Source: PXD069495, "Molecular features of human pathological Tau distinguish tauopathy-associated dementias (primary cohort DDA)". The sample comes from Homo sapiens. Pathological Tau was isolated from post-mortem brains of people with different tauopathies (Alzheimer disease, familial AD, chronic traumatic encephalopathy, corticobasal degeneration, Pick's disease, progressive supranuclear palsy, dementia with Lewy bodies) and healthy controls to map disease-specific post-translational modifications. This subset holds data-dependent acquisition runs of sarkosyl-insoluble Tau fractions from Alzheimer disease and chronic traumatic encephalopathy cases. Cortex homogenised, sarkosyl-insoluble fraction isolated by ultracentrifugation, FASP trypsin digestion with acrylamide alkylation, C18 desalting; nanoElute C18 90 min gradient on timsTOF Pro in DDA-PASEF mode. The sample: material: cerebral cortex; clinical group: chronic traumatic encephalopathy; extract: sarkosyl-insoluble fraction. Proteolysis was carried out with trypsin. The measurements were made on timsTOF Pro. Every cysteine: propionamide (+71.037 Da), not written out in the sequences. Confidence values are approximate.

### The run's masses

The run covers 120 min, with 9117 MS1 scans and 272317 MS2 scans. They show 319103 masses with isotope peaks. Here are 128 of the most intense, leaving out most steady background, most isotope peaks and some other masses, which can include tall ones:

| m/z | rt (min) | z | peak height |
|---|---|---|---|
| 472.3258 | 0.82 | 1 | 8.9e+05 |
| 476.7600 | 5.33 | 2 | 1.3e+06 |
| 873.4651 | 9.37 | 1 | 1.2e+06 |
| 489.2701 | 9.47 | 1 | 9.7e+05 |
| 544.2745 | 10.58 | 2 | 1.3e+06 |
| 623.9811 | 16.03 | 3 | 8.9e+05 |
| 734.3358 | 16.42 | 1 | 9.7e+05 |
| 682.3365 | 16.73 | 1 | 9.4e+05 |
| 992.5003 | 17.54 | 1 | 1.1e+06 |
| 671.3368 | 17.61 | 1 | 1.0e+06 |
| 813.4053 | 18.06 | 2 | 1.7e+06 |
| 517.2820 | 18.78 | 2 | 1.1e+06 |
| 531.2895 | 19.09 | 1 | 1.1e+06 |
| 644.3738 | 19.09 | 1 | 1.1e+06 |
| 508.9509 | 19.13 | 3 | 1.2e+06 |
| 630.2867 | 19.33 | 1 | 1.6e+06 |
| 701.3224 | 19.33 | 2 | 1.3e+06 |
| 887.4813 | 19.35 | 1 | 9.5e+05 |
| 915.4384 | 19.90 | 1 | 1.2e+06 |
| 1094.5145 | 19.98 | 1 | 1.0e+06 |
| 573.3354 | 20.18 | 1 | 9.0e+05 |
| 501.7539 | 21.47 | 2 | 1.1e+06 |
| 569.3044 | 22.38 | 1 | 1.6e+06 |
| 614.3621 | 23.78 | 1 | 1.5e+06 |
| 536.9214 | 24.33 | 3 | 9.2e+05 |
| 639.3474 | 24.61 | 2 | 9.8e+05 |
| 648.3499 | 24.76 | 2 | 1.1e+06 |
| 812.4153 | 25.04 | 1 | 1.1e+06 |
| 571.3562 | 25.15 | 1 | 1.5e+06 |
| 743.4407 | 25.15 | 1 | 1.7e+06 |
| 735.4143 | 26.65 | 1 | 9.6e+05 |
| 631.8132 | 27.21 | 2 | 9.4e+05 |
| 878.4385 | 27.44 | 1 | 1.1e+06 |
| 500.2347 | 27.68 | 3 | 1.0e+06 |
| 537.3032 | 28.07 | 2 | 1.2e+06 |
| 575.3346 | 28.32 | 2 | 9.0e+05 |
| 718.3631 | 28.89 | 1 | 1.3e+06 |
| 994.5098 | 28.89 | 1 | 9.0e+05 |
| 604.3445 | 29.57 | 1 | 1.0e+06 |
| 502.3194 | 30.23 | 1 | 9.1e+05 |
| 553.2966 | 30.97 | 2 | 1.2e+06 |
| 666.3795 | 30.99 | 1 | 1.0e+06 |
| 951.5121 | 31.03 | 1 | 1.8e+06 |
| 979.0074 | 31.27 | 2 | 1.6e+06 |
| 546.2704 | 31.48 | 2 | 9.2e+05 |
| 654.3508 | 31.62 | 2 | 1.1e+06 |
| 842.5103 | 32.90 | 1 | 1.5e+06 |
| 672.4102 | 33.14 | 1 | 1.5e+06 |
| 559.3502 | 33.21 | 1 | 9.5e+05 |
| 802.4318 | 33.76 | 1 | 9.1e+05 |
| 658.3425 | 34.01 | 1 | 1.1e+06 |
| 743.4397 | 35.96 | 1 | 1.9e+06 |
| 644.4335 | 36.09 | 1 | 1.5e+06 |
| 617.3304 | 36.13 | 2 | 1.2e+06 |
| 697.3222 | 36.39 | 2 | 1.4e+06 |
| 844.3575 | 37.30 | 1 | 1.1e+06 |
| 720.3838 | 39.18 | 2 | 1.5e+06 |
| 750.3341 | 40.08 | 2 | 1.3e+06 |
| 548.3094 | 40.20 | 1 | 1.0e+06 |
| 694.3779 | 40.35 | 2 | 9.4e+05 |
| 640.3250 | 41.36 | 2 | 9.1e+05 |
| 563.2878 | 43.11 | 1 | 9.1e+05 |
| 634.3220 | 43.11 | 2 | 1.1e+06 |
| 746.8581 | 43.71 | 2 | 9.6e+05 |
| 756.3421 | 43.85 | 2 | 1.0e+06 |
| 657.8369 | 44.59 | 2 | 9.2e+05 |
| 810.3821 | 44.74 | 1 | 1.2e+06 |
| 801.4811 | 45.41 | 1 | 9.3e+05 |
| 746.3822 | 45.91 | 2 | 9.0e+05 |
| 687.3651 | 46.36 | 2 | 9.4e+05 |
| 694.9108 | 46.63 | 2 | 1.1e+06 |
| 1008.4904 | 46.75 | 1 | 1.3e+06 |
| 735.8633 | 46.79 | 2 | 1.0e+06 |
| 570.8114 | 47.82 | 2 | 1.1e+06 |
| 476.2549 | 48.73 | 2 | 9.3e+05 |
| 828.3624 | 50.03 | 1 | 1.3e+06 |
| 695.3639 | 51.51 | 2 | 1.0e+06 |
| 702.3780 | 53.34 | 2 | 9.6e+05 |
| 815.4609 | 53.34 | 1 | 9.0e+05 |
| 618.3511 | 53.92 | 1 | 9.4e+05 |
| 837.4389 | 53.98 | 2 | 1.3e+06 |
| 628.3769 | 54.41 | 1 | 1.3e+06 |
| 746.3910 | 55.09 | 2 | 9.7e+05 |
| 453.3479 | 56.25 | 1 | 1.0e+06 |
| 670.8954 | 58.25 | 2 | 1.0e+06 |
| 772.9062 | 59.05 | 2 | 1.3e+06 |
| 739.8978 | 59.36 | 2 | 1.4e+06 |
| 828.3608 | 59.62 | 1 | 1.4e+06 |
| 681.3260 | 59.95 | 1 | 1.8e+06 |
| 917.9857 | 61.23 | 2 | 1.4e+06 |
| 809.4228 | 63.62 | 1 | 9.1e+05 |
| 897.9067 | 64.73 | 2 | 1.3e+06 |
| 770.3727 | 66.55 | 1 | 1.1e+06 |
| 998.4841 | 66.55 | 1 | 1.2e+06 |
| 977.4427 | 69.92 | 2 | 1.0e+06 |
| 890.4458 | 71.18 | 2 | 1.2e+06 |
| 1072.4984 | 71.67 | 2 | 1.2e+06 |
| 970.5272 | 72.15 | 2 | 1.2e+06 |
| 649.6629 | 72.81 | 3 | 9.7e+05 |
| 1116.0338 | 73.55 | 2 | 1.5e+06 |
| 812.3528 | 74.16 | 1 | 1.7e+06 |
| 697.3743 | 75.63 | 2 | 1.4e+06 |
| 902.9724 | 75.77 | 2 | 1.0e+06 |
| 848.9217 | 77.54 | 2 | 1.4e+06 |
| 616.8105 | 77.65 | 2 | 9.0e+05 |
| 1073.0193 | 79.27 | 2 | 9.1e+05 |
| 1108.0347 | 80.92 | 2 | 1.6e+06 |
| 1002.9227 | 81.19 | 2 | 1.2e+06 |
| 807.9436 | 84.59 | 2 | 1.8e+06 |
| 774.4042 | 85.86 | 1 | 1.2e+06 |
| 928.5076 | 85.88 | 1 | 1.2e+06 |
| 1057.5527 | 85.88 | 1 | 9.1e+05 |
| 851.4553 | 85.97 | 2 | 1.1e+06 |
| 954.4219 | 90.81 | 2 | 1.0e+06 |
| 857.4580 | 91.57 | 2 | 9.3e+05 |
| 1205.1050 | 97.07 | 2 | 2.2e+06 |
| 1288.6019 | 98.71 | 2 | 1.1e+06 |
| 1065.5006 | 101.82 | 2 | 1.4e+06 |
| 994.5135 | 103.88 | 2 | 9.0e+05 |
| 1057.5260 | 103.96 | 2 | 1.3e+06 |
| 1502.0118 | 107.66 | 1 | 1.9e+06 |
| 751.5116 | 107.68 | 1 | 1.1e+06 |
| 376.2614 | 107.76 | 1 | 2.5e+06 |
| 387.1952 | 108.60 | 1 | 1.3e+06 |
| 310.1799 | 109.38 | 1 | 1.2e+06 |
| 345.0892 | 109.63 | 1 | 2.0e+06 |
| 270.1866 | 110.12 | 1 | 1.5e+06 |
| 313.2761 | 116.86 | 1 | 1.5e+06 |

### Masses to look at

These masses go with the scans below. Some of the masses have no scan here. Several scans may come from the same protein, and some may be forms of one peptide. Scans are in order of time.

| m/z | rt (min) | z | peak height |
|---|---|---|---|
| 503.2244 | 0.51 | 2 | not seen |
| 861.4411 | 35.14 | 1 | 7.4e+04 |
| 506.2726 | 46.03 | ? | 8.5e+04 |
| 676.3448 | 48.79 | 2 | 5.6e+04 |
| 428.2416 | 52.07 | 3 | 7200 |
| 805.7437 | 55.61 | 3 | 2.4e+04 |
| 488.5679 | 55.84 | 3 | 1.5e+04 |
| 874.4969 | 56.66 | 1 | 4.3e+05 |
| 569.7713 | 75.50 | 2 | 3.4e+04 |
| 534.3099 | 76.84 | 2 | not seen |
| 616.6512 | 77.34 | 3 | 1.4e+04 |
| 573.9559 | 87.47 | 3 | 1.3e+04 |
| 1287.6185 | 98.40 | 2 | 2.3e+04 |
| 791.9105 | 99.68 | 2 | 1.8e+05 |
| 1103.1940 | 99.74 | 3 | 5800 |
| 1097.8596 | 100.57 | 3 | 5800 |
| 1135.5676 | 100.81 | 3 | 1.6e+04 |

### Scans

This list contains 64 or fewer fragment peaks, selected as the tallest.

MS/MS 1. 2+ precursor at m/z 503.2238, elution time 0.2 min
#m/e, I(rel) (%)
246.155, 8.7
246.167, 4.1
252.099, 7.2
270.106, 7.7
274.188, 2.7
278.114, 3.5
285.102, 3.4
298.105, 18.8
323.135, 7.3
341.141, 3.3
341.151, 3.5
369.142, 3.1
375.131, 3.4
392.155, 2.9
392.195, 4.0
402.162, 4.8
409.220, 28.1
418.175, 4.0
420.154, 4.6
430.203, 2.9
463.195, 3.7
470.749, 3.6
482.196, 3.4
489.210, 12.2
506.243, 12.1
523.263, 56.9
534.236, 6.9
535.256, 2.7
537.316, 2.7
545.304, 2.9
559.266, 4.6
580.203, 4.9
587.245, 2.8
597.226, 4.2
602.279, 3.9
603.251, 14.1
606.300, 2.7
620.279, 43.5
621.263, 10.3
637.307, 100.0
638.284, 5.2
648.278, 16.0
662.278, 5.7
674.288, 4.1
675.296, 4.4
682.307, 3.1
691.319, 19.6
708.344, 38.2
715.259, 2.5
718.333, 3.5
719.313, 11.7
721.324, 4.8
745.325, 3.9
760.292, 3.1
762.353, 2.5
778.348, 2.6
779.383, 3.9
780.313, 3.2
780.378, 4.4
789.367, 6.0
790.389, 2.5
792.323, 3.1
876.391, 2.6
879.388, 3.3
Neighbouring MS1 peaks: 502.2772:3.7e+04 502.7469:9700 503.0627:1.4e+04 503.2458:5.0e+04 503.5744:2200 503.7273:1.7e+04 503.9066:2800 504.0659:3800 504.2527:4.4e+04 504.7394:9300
Ion assignments:
246.155 y(2) +AR
409.220 y(3) +Y
523.263 y(4) +N
637.307 y(5) +N
708.344 y(6) +A
779.383 y(7) +A
876.391 y(8) +D[Dehydrated]
298.105 b(3) +ED[Dehydrated]A
369.142 b(4) +A
597.226 b(6) +NN
760.292 b(7) +Y
392.195 y(3)-NH3
506.243 y(4)-NH3
620.279 y(5)-NH3
691.319 y(6)-NH3
762.353 y(7)-NH3
580.203 b(6)-NH3
270.106 a(3)
278.114 int(NY)
392.155 int(NNY)
463.195 int(ANNY)
Likeliest peptide: ED[Dehydrated]AANNYAR
Confidence: favoured, 65%
Not ruled out: E[Dehydrated]DAANNYAR - outside chance, 25%
The fragments leave the site open.

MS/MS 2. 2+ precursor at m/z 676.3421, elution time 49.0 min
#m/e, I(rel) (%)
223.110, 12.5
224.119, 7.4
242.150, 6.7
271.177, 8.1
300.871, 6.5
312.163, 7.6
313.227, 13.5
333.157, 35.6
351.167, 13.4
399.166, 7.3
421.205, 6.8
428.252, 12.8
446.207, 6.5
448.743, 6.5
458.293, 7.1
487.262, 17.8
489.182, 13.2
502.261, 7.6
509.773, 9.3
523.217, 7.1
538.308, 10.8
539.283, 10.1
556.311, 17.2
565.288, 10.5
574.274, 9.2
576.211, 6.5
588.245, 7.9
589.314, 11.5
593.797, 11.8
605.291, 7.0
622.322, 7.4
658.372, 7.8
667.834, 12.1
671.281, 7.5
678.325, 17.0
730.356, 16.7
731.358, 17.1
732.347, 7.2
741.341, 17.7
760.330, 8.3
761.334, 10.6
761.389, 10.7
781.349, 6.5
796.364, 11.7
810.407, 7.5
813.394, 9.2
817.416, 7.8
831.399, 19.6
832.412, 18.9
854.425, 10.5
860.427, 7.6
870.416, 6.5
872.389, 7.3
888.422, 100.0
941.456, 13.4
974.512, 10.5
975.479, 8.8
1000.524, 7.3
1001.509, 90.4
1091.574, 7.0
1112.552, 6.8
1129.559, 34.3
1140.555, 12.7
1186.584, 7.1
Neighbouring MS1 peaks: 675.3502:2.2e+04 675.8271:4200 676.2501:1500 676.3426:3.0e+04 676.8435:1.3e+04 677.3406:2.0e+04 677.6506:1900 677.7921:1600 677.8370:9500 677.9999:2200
Ion assignments:
223.110 y(2) +GF
351.167 y(3) +Q
622.322 y(6) +TGL
796.364 y(7) +C
313.227 b(3) +KLA
428.252 b(4) +D
556.311 b(5) +Q
730.356 b(6) +C
831.399 b(7) +T
888.422 b(8) +G
1001.509 b(9) +L
1129.559 b(10) +Q
565.288 b(10)^2
1186.584 b(11) +G
593.797 b(11)^2
333.157 y(3)-H2O
605.291 y(6)-NH3
538.308 b(5)-H2O
539.283 b(5)-NH3
813.394 b(7)-H2O
870.416 b(8)-H2O
1112.552 b(10)-NH3
860.427 a(8)
667.834 precursor-NH3^2
242.150 int(LQ)
446.207 int(CTGL)
Likeliest peptide: KLADQCTGLQGF
Confidence: secure, 99%

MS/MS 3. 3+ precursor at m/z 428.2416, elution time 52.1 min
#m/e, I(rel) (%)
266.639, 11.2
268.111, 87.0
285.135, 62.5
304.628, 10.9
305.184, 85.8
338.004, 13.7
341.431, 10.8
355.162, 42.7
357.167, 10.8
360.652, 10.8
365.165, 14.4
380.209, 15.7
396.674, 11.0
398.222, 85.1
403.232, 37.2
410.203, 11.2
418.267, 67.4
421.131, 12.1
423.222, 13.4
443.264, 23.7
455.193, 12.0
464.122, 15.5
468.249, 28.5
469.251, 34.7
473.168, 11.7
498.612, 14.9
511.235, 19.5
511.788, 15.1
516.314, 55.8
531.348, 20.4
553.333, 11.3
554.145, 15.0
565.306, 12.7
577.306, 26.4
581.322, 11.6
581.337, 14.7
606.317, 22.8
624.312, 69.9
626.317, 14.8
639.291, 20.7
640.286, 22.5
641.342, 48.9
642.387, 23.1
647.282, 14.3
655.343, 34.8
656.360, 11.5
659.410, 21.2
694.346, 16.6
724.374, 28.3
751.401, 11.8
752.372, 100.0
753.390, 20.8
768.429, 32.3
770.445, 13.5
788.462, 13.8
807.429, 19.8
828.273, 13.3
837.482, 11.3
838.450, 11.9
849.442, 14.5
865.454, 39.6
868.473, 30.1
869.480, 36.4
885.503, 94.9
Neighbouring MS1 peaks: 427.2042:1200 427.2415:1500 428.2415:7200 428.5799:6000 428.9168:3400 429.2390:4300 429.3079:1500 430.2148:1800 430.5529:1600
Ion assignments:
305.184 y(3) +TGK
418.267 y(4) +I
531.348 y(5) +L
659.410 y(6) +Q
788.462 y(7) +E
885.503 y(8) +P
443.264 y(8)^2
511.788 y(9)^2 +H
398.222 b(3) +LFH
624.312 b(5) +PE
752.372 b(6) +Q
865.454 b(7) +L
642.387 y(6)-NH3
770.445 y(7)-H2O
868.473 y(8)-NH3
380.209 b(3)-H2O
285.135 int(FH)
355.162 int(PEQ)
468.249 int(PEQL)
Likeliest peptide: LFHPEQLITGK
Confidence: uncertain, 50%
Not ruled out: IFHPEQLITGK - uncertain, 50%
These differ only by I and L, which have the same mass.

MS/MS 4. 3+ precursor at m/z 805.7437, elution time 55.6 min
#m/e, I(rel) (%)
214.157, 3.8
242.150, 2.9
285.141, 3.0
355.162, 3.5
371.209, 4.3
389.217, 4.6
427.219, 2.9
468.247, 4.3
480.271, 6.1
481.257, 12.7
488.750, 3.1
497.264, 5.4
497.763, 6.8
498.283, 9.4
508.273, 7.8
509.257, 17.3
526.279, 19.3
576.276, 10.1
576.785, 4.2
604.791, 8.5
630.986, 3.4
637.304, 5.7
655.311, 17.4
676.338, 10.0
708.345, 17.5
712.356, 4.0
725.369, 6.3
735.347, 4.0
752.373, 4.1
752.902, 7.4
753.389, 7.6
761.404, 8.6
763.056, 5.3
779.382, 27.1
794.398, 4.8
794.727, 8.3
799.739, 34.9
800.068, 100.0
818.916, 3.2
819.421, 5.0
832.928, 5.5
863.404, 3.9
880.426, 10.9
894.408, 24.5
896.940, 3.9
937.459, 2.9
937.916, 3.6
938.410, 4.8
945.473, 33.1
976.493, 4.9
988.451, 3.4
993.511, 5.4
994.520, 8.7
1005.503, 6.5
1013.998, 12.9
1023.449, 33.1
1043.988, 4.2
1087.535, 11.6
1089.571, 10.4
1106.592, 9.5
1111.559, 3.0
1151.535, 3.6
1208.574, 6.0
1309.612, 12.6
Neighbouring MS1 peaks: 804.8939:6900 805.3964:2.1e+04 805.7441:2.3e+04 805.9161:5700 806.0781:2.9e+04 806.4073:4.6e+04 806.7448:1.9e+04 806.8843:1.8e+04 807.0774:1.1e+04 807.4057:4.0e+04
Ion assignments:
637.304 y(5)
708.345 y(6) +A
779.382 y(7) +A
894.408 y(8) +D
1023.449 y(9) +E
1151.535 y(10) +K
576.276 y(10)^2
1208.574 y(11) +G
604.791 y(11)^2
1309.612 y(12) +T
655.311 y(12)^2
896.940 y(16)^2
945.473 y(17)^2 +P
1013.998 y(18)^2 +H
676.338 y(18)^3
1087.535 y(19)^2 +F
763.056 y(20)^3 +L
242.150 b(2) +QL
389.217 b(3) +F
526.279 b(4) +H
752.373 b(6) +PE
880.426 b(7) +Q
993.511 b(8) +L
497.264 b(8)^2
1106.592 b(9) +I
761.404 b(13)^2
818.916 b(14)^2 +D
1005.503 y(18)-NH3^2
371.209 b(3)-H2O
508.273 b(4)-H2O
509.257 b(4)-NH3
735.347 b(6)-NH3
863.404 b(7)-NH3
976.493 b(8)-NH3
488.750 b(8)-NH3^2
1089.571 b(9)-NH3
752.902 b(13)-NH3^2
214.157 a(2)
498.283 a(4)
799.739 precursor-H2O^3
800.068 precursor-NH3^3
355.162 int(PEQ)
468.247 int(PEQL)
819.421 b(14)^2+i
Likeliest peptide: QLFHPEQLITGKEDAANNYAR
Confidence: secure, 99%

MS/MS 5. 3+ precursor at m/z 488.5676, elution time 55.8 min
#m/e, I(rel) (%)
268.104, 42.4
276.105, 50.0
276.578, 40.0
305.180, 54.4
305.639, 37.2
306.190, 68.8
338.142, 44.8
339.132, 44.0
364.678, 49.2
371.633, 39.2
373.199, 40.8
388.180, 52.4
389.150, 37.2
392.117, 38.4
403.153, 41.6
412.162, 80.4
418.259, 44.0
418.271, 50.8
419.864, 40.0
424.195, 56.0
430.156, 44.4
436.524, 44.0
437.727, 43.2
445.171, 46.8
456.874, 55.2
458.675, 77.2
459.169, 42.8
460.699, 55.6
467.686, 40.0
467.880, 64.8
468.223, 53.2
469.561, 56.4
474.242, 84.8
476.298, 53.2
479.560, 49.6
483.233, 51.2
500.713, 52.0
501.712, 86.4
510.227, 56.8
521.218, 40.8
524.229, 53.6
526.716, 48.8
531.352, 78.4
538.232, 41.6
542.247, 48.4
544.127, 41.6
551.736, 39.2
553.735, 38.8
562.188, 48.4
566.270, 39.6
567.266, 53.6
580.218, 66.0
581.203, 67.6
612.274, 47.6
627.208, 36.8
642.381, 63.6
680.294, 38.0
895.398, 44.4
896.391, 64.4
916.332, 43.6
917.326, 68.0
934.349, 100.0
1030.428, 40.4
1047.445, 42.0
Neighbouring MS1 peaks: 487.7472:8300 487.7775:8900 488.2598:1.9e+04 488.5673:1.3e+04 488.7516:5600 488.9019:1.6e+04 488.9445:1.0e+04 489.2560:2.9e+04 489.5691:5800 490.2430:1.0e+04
Ion assignments:
305.180 y(3) +TGK
418.271 y(4) +I
531.352 y(5) +L
538.232 y(9)^2
403.153 b(6)^2
642.381 y(6)-NH3
460.699 y(8)-H2O^2
916.332 b(7)-NH3
Likeliest peptide: QLFHPEQLITGK with an iron(III) ion in place of three protons (+52.911 Da); the site is not settled
Confidence: outside chance, 20%
Not ruled out: QIFHPEQLITGK + an iron(III) ion in place of three protons (+52.911 Da) (site open) - outside chance, 20%
These differ only by I and L, which have the same mass.

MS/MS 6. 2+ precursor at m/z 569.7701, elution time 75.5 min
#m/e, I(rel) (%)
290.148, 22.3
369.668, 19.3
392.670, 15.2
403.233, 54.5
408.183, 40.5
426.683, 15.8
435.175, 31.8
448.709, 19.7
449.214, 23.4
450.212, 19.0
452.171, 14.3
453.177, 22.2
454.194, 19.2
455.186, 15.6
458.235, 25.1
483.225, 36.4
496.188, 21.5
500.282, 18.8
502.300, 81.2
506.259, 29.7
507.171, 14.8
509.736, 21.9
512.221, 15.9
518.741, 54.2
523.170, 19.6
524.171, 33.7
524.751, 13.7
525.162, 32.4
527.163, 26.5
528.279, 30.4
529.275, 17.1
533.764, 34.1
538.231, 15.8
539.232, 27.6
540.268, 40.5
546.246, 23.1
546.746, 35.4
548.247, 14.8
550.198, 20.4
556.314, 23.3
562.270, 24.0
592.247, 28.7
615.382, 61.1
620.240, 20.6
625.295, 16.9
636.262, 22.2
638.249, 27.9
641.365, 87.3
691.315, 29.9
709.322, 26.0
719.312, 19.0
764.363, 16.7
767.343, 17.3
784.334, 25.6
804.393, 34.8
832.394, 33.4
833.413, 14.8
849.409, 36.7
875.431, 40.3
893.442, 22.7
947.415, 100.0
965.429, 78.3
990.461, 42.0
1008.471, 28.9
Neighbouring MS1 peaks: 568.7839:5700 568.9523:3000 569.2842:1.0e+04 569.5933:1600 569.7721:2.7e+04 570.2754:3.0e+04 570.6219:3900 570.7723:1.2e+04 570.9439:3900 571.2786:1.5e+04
Ion assignments:
290.148 y(2) +DR
403.233 y(3) +L
502.300 y(4) +V
615.382 y(5) +L
448.709 y(7)^2 +ID[Cation:Fe]
849.409 b(7)
Likeliest peptide: EIIDLVLDR with an iron(III) ion in place of three protons (+52.911 Da); the site is not settled
Confidence: uncertain, 40%

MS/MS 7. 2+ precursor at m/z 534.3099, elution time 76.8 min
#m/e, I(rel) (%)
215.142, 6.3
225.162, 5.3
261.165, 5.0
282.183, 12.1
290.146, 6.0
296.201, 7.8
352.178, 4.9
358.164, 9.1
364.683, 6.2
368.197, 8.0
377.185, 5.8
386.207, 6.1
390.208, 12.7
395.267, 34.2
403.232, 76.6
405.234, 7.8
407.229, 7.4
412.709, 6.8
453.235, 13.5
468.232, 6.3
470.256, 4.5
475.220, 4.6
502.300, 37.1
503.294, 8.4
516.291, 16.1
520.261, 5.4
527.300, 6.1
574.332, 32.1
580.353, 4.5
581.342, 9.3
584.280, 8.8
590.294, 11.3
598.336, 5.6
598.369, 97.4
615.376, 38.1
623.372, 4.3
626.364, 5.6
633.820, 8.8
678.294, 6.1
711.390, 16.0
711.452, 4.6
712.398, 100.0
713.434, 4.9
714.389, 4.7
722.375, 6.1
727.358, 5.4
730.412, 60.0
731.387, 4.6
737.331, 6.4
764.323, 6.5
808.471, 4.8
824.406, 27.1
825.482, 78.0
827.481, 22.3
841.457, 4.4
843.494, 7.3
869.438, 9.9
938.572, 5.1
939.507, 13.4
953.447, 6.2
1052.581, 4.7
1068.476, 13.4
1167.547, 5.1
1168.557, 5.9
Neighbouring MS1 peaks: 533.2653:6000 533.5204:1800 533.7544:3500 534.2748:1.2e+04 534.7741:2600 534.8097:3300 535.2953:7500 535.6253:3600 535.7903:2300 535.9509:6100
Ion assignments: no ion series assigned
Likeliest peptide: unassigned

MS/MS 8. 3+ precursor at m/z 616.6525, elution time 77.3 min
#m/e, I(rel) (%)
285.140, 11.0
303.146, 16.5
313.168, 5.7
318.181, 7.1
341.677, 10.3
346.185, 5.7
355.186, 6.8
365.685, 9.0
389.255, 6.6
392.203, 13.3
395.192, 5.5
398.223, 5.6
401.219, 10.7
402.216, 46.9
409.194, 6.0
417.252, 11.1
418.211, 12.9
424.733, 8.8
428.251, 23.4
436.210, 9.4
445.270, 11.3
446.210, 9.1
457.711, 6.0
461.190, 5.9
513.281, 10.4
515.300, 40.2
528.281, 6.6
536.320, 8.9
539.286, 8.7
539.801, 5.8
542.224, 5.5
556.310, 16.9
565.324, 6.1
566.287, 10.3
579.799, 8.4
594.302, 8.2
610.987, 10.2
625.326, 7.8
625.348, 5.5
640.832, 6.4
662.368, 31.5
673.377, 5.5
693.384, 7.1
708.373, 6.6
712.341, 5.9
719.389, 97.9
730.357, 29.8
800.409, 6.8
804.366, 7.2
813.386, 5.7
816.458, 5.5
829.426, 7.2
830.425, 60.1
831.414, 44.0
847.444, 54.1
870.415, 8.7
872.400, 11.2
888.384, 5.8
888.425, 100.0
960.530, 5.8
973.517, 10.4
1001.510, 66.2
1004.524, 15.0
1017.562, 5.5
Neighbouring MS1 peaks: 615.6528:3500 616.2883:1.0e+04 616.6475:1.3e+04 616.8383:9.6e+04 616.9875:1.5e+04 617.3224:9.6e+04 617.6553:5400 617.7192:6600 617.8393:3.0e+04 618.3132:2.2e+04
Against scan 2, the neutral mass is about 496.27 Da heavier. Shared peaks include that scan's b(4), b(5), b(6), b(7), b(8) and b(9). Shifted by that mass: scan 2's y(2) to 719.389 (y(6) here), y(3) to 847.444 (y(7) here).
Ion assignments:
303.146 y(2) +FH
402.216 y(3) +V
515.300 y(4) +L
662.368 y(5) +F
719.389 y(6) +G
847.444 y(7) +Q
960.530 y(8) +L
1017.562 y(9) +G
428.251 b(4)
556.310 b(5) +Q
730.357 b(6) +C
365.685 b(6)^2
831.414 b(7) +T
888.425 b(8) +G
1001.510 b(9) +L
830.425 y(7)-NH3
539.286 b(5)-NH3
712.341 b(6)-H2O
813.386 b(7)-H2O
870.415 b(8)-H2O
973.517 a(9)
318.181 int(GFL)
417.252 int(GFLV)
446.210 int(CTGL)
Likeliest peptide: KLADQCTGLQGFLVFH
Confidence: secure, 99%

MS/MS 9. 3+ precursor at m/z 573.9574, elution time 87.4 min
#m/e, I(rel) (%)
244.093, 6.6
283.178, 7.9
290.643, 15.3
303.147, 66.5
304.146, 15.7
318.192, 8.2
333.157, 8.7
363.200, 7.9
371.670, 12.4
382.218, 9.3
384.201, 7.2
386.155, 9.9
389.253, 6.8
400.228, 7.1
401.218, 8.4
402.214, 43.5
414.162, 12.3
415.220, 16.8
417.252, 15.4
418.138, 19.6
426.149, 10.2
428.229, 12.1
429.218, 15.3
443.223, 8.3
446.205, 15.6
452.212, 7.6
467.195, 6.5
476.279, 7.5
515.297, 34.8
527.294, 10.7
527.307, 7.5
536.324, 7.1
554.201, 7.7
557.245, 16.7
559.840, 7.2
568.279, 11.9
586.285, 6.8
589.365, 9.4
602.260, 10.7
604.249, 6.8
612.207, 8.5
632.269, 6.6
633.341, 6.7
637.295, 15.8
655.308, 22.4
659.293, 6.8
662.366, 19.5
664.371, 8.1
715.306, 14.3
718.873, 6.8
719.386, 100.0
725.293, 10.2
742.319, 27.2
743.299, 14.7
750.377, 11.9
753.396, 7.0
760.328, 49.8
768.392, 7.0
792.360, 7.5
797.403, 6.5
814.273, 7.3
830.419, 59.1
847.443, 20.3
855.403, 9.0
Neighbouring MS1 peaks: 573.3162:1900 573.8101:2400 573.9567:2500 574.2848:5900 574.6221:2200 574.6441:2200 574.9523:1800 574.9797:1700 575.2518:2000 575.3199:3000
Compared with scan 8, the neutral mass is about 128.09 Da lighter. Recurring here: scan 8's y(2), y(3), y(4), y(5), y(6) and y(7). Moved by the same mass: scan 8's b(6) to 602.260 (b(5) here), b(8) to 760.328 (b(7) here).
Ion assignments:
303.147 y(2) +FH
402.214 y(3) +V
515.297 y(4) +L
662.366 y(5) +F
719.386 y(6) +G
847.443 y(7) +Q
602.260 b(5)
760.328 b(7) +TG
384.201 y(3)-H2O
830.419 y(7)-NH3
742.319 b(7)-H2O
743.299 b(7)-NH3
855.403 b(8)-H2O
568.279 precursor-NH3^3
244.093 int(DQ)
333.157 int(QGF)
417.252 int(GFLV)
418.138 int(DQC)
446.205 int(CTGL)
Likeliest peptide: LADQCTGLQGFLVFH
Confidence: secure, 99%

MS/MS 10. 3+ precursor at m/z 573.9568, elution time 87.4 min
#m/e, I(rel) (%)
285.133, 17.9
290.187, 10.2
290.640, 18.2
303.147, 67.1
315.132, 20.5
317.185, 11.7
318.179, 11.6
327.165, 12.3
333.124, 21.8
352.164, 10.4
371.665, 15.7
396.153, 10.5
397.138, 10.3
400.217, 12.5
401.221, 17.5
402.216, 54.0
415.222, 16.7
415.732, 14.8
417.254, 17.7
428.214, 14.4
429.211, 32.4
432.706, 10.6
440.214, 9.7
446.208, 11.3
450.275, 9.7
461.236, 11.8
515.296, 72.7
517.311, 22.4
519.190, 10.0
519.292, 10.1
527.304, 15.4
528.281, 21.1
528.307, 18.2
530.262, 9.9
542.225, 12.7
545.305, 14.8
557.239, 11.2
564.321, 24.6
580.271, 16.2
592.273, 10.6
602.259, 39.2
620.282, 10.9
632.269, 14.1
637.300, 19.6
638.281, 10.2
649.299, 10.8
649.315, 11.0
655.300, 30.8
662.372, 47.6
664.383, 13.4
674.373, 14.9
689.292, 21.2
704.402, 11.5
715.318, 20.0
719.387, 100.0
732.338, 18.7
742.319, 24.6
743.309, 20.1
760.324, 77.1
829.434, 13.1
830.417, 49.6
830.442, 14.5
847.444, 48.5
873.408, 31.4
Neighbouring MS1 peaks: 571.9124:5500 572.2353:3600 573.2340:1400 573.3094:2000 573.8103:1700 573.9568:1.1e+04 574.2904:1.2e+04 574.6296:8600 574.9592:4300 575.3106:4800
Same precursor as scan 9 and at about the same time. Recurring here: that scan's b(5), b(7), y(2), y(3), y(4), y(5), y(6) and y(7).
Ion assignments:
303.147 y(2) +FH
402.216 y(3) +V
515.296 y(4) +L
662.372 y(5) +F
719.387 y(6) +G
847.444 y(7) +Q
428.214 b(4)
602.259 b(5) +C
760.324 b(7) +TG
873.408 b(8) +L
285.133 y(2)-H2O
830.417 y(7)-NH3
742.319 b(7)-H2O
743.309 b(7)-NH3
400.217 a(4)
732.338 a(7)
315.132 int(ADQ)
318.179 int(GFL)
333.124 int(CTG)
446.208 int(CTGL)
519.190 int(DQCT)
Likeliest peptide: LADQCTGLQGFLVFH
Confidence: secure, 99%

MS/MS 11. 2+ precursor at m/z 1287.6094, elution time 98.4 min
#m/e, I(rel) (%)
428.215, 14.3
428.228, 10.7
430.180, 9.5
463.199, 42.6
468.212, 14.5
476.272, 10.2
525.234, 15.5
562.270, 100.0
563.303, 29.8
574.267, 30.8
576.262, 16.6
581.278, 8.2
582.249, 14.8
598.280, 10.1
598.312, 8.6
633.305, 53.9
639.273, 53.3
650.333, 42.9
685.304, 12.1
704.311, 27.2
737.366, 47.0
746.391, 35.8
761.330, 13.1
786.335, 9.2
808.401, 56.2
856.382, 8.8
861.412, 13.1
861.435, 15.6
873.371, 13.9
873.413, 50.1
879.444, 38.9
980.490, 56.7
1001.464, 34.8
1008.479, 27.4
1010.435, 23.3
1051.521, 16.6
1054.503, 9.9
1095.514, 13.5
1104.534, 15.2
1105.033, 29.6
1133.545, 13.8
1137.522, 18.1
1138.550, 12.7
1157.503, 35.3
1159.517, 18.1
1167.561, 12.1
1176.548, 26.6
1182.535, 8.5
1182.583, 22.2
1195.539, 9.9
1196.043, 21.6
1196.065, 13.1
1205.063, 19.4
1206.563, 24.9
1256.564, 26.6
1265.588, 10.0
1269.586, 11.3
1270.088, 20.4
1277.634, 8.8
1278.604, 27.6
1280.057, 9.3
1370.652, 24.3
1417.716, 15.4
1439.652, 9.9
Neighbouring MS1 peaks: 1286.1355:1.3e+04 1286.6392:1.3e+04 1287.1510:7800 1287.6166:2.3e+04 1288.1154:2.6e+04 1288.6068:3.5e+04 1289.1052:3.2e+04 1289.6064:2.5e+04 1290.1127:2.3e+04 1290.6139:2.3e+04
Against scan 10, the neutral mass is about 854.36 Da heavier. The peaks in common include scan 10's b(4) and b(8). Shifted by that mass: scan 10's y(2) to 1157.503 (y(12) here), y(3) to 1256.564 (y(13) here).
Ion assignments:
468.212 y(5)
525.234 y(6) +G
582.249 y(7) +G
639.273 y(8) +G
786.335 y(9) +F
873.371 y(10) +S
1010.435 y(11) +H
1157.503 y(12) +F
1256.564 y(13) +V
1195.539 y(23)^2
428.215 b(4)
873.413 b(8)
1001.464 b(9) +Q
1417.716 b(13)
1104.534 b(21)^2
1176.548 b(23)^2 +GS
1205.063 b(24)^2 +G
685.304 b(6)-H2O
856.382 b(8)-NH3
1095.514 b(21)-H2O^2
1167.561 b(23)-H2O^2
1196.065 b(24)-H2O^2
1278.604 precursor-H2O^2
1105.033 b(21)^2+i
1196.043 y(23)^2+i
Likeliest peptide: LADQCTGLQGFLVFHSFGGGTGSGF
Confidence: secure, 99%

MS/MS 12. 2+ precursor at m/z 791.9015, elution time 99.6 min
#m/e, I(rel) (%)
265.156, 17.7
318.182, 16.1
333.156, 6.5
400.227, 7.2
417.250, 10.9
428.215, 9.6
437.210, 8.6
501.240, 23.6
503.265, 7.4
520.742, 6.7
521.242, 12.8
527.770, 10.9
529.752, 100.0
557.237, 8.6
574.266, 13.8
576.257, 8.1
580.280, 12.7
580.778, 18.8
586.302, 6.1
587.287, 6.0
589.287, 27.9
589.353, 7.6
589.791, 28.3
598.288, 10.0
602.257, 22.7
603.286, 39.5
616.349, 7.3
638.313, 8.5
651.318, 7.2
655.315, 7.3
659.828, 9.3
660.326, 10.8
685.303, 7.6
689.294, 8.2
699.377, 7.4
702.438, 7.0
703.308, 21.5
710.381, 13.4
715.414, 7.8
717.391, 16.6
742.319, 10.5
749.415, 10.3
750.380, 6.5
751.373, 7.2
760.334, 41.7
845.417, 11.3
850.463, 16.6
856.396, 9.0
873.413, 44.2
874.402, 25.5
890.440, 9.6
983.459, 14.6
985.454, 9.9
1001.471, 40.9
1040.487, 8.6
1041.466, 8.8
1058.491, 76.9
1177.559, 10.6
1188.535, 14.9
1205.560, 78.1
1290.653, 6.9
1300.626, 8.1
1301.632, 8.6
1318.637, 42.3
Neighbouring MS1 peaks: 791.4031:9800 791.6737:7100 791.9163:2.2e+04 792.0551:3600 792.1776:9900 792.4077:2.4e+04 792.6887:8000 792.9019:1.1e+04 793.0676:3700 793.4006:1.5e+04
Relative to scan 10, this peptide measures about 137.06 Da lighter. The peaks in common include scan 10's b(4), b(5), b(7) and b(8). Shifted by that mass: scan 10's y(3) to 265.156 (y(2) here), y(7) to 710.381 (y(6) here).
Ion assignments:
265.156 y(2) +VF
710.381 y(6)
428.215 b(4)
602.257 b(5) +C
703.308 b(6) +T
760.334 b(7) +G
873.413 b(8) +L
1001.471 b(9) +Q
1058.491 b(10) +G
1205.560 b(11) +F
1318.637 b(12) +L
685.303 b(6)-H2O
742.319 b(7)-H2O
856.396 b(8)-NH3
983.459 b(9)-H2O
1040.487 b(10)-H2O
1041.466 b(10)-NH3
1188.535 b(11)-NH3
1300.626 b(12)-H2O
1301.632 b(12)-NH3
574.266 a(5)
845.417 a(8)
1177.559 a(11)
1290.653 a(12)
318.182 int(GFL)
333.156 int(QGF)
417.250 int(GFLV)
Likeliest peptide: LADQCTGLQGFLVF
Confidence: secure, 99%

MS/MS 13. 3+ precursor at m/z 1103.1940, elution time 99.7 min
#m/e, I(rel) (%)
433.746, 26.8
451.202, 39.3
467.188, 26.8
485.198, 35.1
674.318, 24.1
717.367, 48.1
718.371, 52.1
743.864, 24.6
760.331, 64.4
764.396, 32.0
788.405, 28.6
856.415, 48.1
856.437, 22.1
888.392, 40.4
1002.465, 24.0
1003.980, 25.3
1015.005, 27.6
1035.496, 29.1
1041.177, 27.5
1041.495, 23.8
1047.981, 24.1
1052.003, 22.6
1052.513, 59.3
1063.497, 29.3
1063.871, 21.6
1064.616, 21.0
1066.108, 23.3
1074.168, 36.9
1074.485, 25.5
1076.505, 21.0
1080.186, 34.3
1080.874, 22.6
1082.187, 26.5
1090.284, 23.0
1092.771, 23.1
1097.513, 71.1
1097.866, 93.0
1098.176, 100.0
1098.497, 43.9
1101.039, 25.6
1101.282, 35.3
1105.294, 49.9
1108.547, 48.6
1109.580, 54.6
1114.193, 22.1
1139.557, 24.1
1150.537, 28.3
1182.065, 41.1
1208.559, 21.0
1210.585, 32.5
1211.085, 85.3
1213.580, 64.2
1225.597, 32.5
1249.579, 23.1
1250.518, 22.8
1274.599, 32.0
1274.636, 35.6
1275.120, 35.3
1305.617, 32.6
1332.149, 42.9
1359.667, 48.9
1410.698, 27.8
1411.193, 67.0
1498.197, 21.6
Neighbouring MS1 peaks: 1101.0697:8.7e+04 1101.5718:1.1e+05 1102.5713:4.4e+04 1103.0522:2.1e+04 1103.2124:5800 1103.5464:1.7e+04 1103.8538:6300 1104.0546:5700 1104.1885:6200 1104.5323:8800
Ion assignments:
451.202 y(3) +M[Oxidation]ER
764.396 y(6) +SLL
1213.580 y(11)
1002.465 y(19)^2
1052.003 y(20)^2 +V
1108.547 y(21)^2 +L
1182.065 y(22)^2 +F
1210.585 y(23)^2 +G
1274.636 y(24)^2 +Q
1359.667 y(26)^2 +GL
760.331 b(7)
888.392 b(8) +Q
1047.981 b(20)^2
1076.505 b(21)^2 +G
1052.513 y(9)-NH3
1139.557 y(10)-NH3
1074.485 b(10)-H2O
1097.513 precursor-NH3^3
1211.085 y(23)^2+i
Likeliest peptide: ADQCTGLQGFLVFHSFGGGTGSGFTSLLM[Oxidation]ER
Confidence: probable, 90%

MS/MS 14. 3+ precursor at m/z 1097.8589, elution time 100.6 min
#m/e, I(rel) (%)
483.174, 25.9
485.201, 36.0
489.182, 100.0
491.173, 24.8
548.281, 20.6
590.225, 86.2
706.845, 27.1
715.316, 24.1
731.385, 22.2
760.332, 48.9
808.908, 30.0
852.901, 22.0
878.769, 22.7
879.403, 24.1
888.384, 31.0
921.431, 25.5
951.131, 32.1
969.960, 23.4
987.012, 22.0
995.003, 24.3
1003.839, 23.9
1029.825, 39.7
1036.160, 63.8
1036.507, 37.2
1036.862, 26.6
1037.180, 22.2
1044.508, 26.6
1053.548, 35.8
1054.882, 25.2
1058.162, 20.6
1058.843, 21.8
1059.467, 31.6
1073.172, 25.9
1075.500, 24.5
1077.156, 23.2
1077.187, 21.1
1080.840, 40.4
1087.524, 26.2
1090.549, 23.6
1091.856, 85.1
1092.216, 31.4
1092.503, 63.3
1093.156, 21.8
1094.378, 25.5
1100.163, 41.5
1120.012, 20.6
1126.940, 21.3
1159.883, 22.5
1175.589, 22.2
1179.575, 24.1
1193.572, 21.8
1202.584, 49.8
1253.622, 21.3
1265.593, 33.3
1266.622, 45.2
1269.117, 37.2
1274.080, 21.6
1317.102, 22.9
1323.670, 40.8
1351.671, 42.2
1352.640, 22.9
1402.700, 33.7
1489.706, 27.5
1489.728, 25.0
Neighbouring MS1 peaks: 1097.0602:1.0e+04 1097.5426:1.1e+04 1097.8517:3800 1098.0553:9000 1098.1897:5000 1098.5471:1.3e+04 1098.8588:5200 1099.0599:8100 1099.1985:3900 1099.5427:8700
Compared with scan 13, this peptide measures about 16.01 Da lighter. The peaks in common include scan 13's b(7) and b(8). Moved by the same mass, divided by the ion's charge: scan 13's y(23)^2 to 1202.584, y(24)^2 to 1266.622, y(26)^2 to 1351.671.
Ion assignments:
548.281 y(4)
1053.548 y(9)
706.845 y(14)^2
1202.584 y(23)^2
1266.622 y(24)^2 +Q
1351.671 y(26)^2 +GL
489.182 b(4)
590.225 b(5) +T
760.332 b(7) +GL
888.384 b(8) +Q
1120.012 b(22)^2
731.385 y(6)-NH3
1036.507 y(9)-NH3
1179.575 y(11)-H2O
1193.572 y(23)-H2O^2
1091.856 precursor-H2O^3
Likeliest peptide: ADQCTGLQGFLVFHSFGGGTGSGFTSLLMER
Confidence: uncertain, 60%

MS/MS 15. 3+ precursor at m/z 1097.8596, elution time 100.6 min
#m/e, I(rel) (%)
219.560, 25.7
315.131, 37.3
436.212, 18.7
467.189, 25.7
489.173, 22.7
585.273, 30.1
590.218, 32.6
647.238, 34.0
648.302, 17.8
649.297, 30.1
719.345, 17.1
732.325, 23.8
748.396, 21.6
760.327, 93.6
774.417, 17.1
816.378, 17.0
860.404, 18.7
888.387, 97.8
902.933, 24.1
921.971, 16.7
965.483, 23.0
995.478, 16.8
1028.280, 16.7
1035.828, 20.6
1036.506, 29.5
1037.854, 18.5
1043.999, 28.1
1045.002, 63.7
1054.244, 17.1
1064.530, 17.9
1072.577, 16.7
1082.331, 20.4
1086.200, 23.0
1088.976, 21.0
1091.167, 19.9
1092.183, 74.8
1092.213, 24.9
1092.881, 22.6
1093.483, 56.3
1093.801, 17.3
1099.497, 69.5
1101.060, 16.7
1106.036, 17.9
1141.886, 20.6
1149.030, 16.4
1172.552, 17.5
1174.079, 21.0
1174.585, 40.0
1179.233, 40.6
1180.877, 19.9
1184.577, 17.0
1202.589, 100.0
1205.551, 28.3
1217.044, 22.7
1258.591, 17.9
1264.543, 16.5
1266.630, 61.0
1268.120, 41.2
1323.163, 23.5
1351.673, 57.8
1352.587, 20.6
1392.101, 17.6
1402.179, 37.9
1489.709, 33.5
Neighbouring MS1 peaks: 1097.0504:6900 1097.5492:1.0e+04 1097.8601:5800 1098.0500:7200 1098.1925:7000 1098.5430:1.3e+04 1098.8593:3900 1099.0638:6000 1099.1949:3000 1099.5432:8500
Against scan 13, the neutral mass is about 16.00 Da lighter. The peaks in common include that scan's b(7) and b(8). Moved by the same mass, divided by the ion's charge: scan 13's y(6) to 748.396, y(20)^2 to 1043.999, y(22)^2 to 1174.079, y(23)^2 to 1202.589, y(24)^2 to 1266.630.
Ion assignments:
748.396 y(6)
1043.999 y(20)^2
1174.079 y(22)^2 +FL
1202.589 y(23)^2 +G
1266.630 y(24)^2 +Q
1323.163 y(25)^2 +L
1351.673 y(26)^2 +G
1402.179 y(27)^2 +T
1035.828 y(29)^3 +QC
315.131 b(3) +ADQ
489.173 b(4) +C
590.218 b(5) +T
647.238 b(6) +G
760.327 b(7) +L
888.387 b(8) +Q
1205.551 b(11) +GFL
1036.506 y(9)-NH3
902.933 b(16)-H2O^2
1092.183 precursor-NH3^3
1174.585 y(22)^2+i
Likeliest peptide: ADQCTGLQGFLVFHSFGGGTGSGFTSLLMER
Confidence: probable, 90%

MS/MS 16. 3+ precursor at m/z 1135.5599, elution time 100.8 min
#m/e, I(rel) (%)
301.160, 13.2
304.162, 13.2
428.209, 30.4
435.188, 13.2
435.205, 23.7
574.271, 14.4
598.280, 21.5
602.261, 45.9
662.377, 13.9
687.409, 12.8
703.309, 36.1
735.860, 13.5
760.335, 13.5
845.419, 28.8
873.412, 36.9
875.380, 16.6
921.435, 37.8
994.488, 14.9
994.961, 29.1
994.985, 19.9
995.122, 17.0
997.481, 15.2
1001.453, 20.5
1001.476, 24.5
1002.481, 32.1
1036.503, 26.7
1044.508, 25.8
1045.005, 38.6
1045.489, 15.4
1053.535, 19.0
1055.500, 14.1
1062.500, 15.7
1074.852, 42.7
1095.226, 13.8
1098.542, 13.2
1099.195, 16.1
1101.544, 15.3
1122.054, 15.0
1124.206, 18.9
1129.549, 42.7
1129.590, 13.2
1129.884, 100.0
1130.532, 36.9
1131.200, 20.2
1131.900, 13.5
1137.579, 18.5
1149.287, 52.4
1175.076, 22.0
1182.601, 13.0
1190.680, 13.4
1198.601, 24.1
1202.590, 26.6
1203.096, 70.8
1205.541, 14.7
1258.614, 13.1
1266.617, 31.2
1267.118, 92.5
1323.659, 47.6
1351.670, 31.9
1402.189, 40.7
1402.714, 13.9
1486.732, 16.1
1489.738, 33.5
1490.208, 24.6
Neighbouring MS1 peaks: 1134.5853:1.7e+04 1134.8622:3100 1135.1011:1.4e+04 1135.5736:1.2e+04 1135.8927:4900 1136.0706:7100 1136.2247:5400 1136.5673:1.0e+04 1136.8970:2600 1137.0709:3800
Against scan 15, the neutral mass is about 113.10 Da heavier. Shared peaks include that scan's y(23)^2, y(24)^2, y(26)^2 and y(27)^2. Shifted by that mass: that scan's b(4) to 602.261 (b(5) here), b(5) to 703.309 (b(6) here), b(6) to 760.335 (b(7) here), b(7) to 873.412 (b(8) here), b(8) to 1001.476 (b(9) here).
Ion assignments:
304.162 y(2) +ER
435.205 y(3) +M
1053.535 y(9)
994.488 y(19)^2
1202.590 y(23)^2
1266.617 y(24)^2 +Q
1351.670 y(26)^2 +GL
1402.189 y(27)^2 +T
428.209 b(4)
602.261 b(5) +C
703.309 b(6) +T
760.335 b(7) +G
873.412 b(8) +L
1001.476 b(9) +Q
1205.541 b(11) +GF
1036.503 y(9)-NH3
1045.005 b(20)-H2O^2
1045.489 b(20)-NH3^2
845.419 a(8)
1129.549 precursor-H2O^3
1129.884 precursor-NH3^3
994.985 y(19)^2+i
1203.096 y(23)^2+i
1267.118 y(24)^2+i
Likeliest peptide: LADQCTGLQGFLVFHSFGGGTGSGFTSLLMER
Confidence: probable, 90%

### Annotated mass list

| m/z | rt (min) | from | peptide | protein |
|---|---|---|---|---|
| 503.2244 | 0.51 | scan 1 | ED[Dehydrated]AANNYAR (site uncertain) | TUBA1B (or a close relative) |
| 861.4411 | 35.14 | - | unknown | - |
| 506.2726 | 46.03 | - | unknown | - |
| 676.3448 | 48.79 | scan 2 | KLADQCTGLQGF | TUBA1B (or a close relative) |
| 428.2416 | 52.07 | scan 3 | LFHPEQLITGK (I or L uncertain) | TUBA1B (or a close relative) |
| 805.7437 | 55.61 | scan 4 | QLFHPEQLITGKEDAANNYAR | TUBA1B (or a close relative) |
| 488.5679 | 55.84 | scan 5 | QLFHPEQLITGK + an iron(III) ion in place of three protons (+52.911 Da) (site open) (only a guess) | TUBA1B (or a close relative), if the peptide is right |
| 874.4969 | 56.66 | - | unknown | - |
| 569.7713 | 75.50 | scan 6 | EIIDLVLDR plus an iron(III) ion in place of three protons (+52.911 Da), site not determined (only a guess) | TUBA1B (or a close relative), if the peptide is right |
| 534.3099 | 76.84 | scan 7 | unknown | - |
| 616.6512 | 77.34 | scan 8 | KLADQCTGLQGFLVFH | TUBA1B (or a close relative) |
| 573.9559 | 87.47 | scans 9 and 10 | LADQCTGLQGFLVFH | TUBA1B (or a close relative) |
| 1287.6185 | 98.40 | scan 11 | LADQCTGLQGFLVFHSFGGGTGSGF | TUBA1B (or a close relative) |
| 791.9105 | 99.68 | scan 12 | LADQCTGLQGFLVF | TUBA1B (or a close relative) |
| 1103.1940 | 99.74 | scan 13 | ADQCTGLQGFLVFHSFGGGTGSGFTSLLM[Oxidation]ER | TUBA1B (or a close relative) |
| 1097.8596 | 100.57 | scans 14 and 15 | ADQCTGLQGFLVFHSFGGGTGSGFTSLLMER | TUBA1B (or a close relative) |
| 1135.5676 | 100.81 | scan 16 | LADQCTGLQGFLVFHSFGGGTGSGFTSLLMER | TUBA1B (or a close relative) |

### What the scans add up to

- Scans 1, 2, 3, 4, 8, 9, 10, 11, 12, 13, 15 and 16: 10 peptides of Tubulin alpha-1B chain (TUBA1B, P68363). These scans cover residues 85-105 and 124-156 of its 451 residues. Each could also come from a close relative. Scans 5, 6 and 14 may belong here too.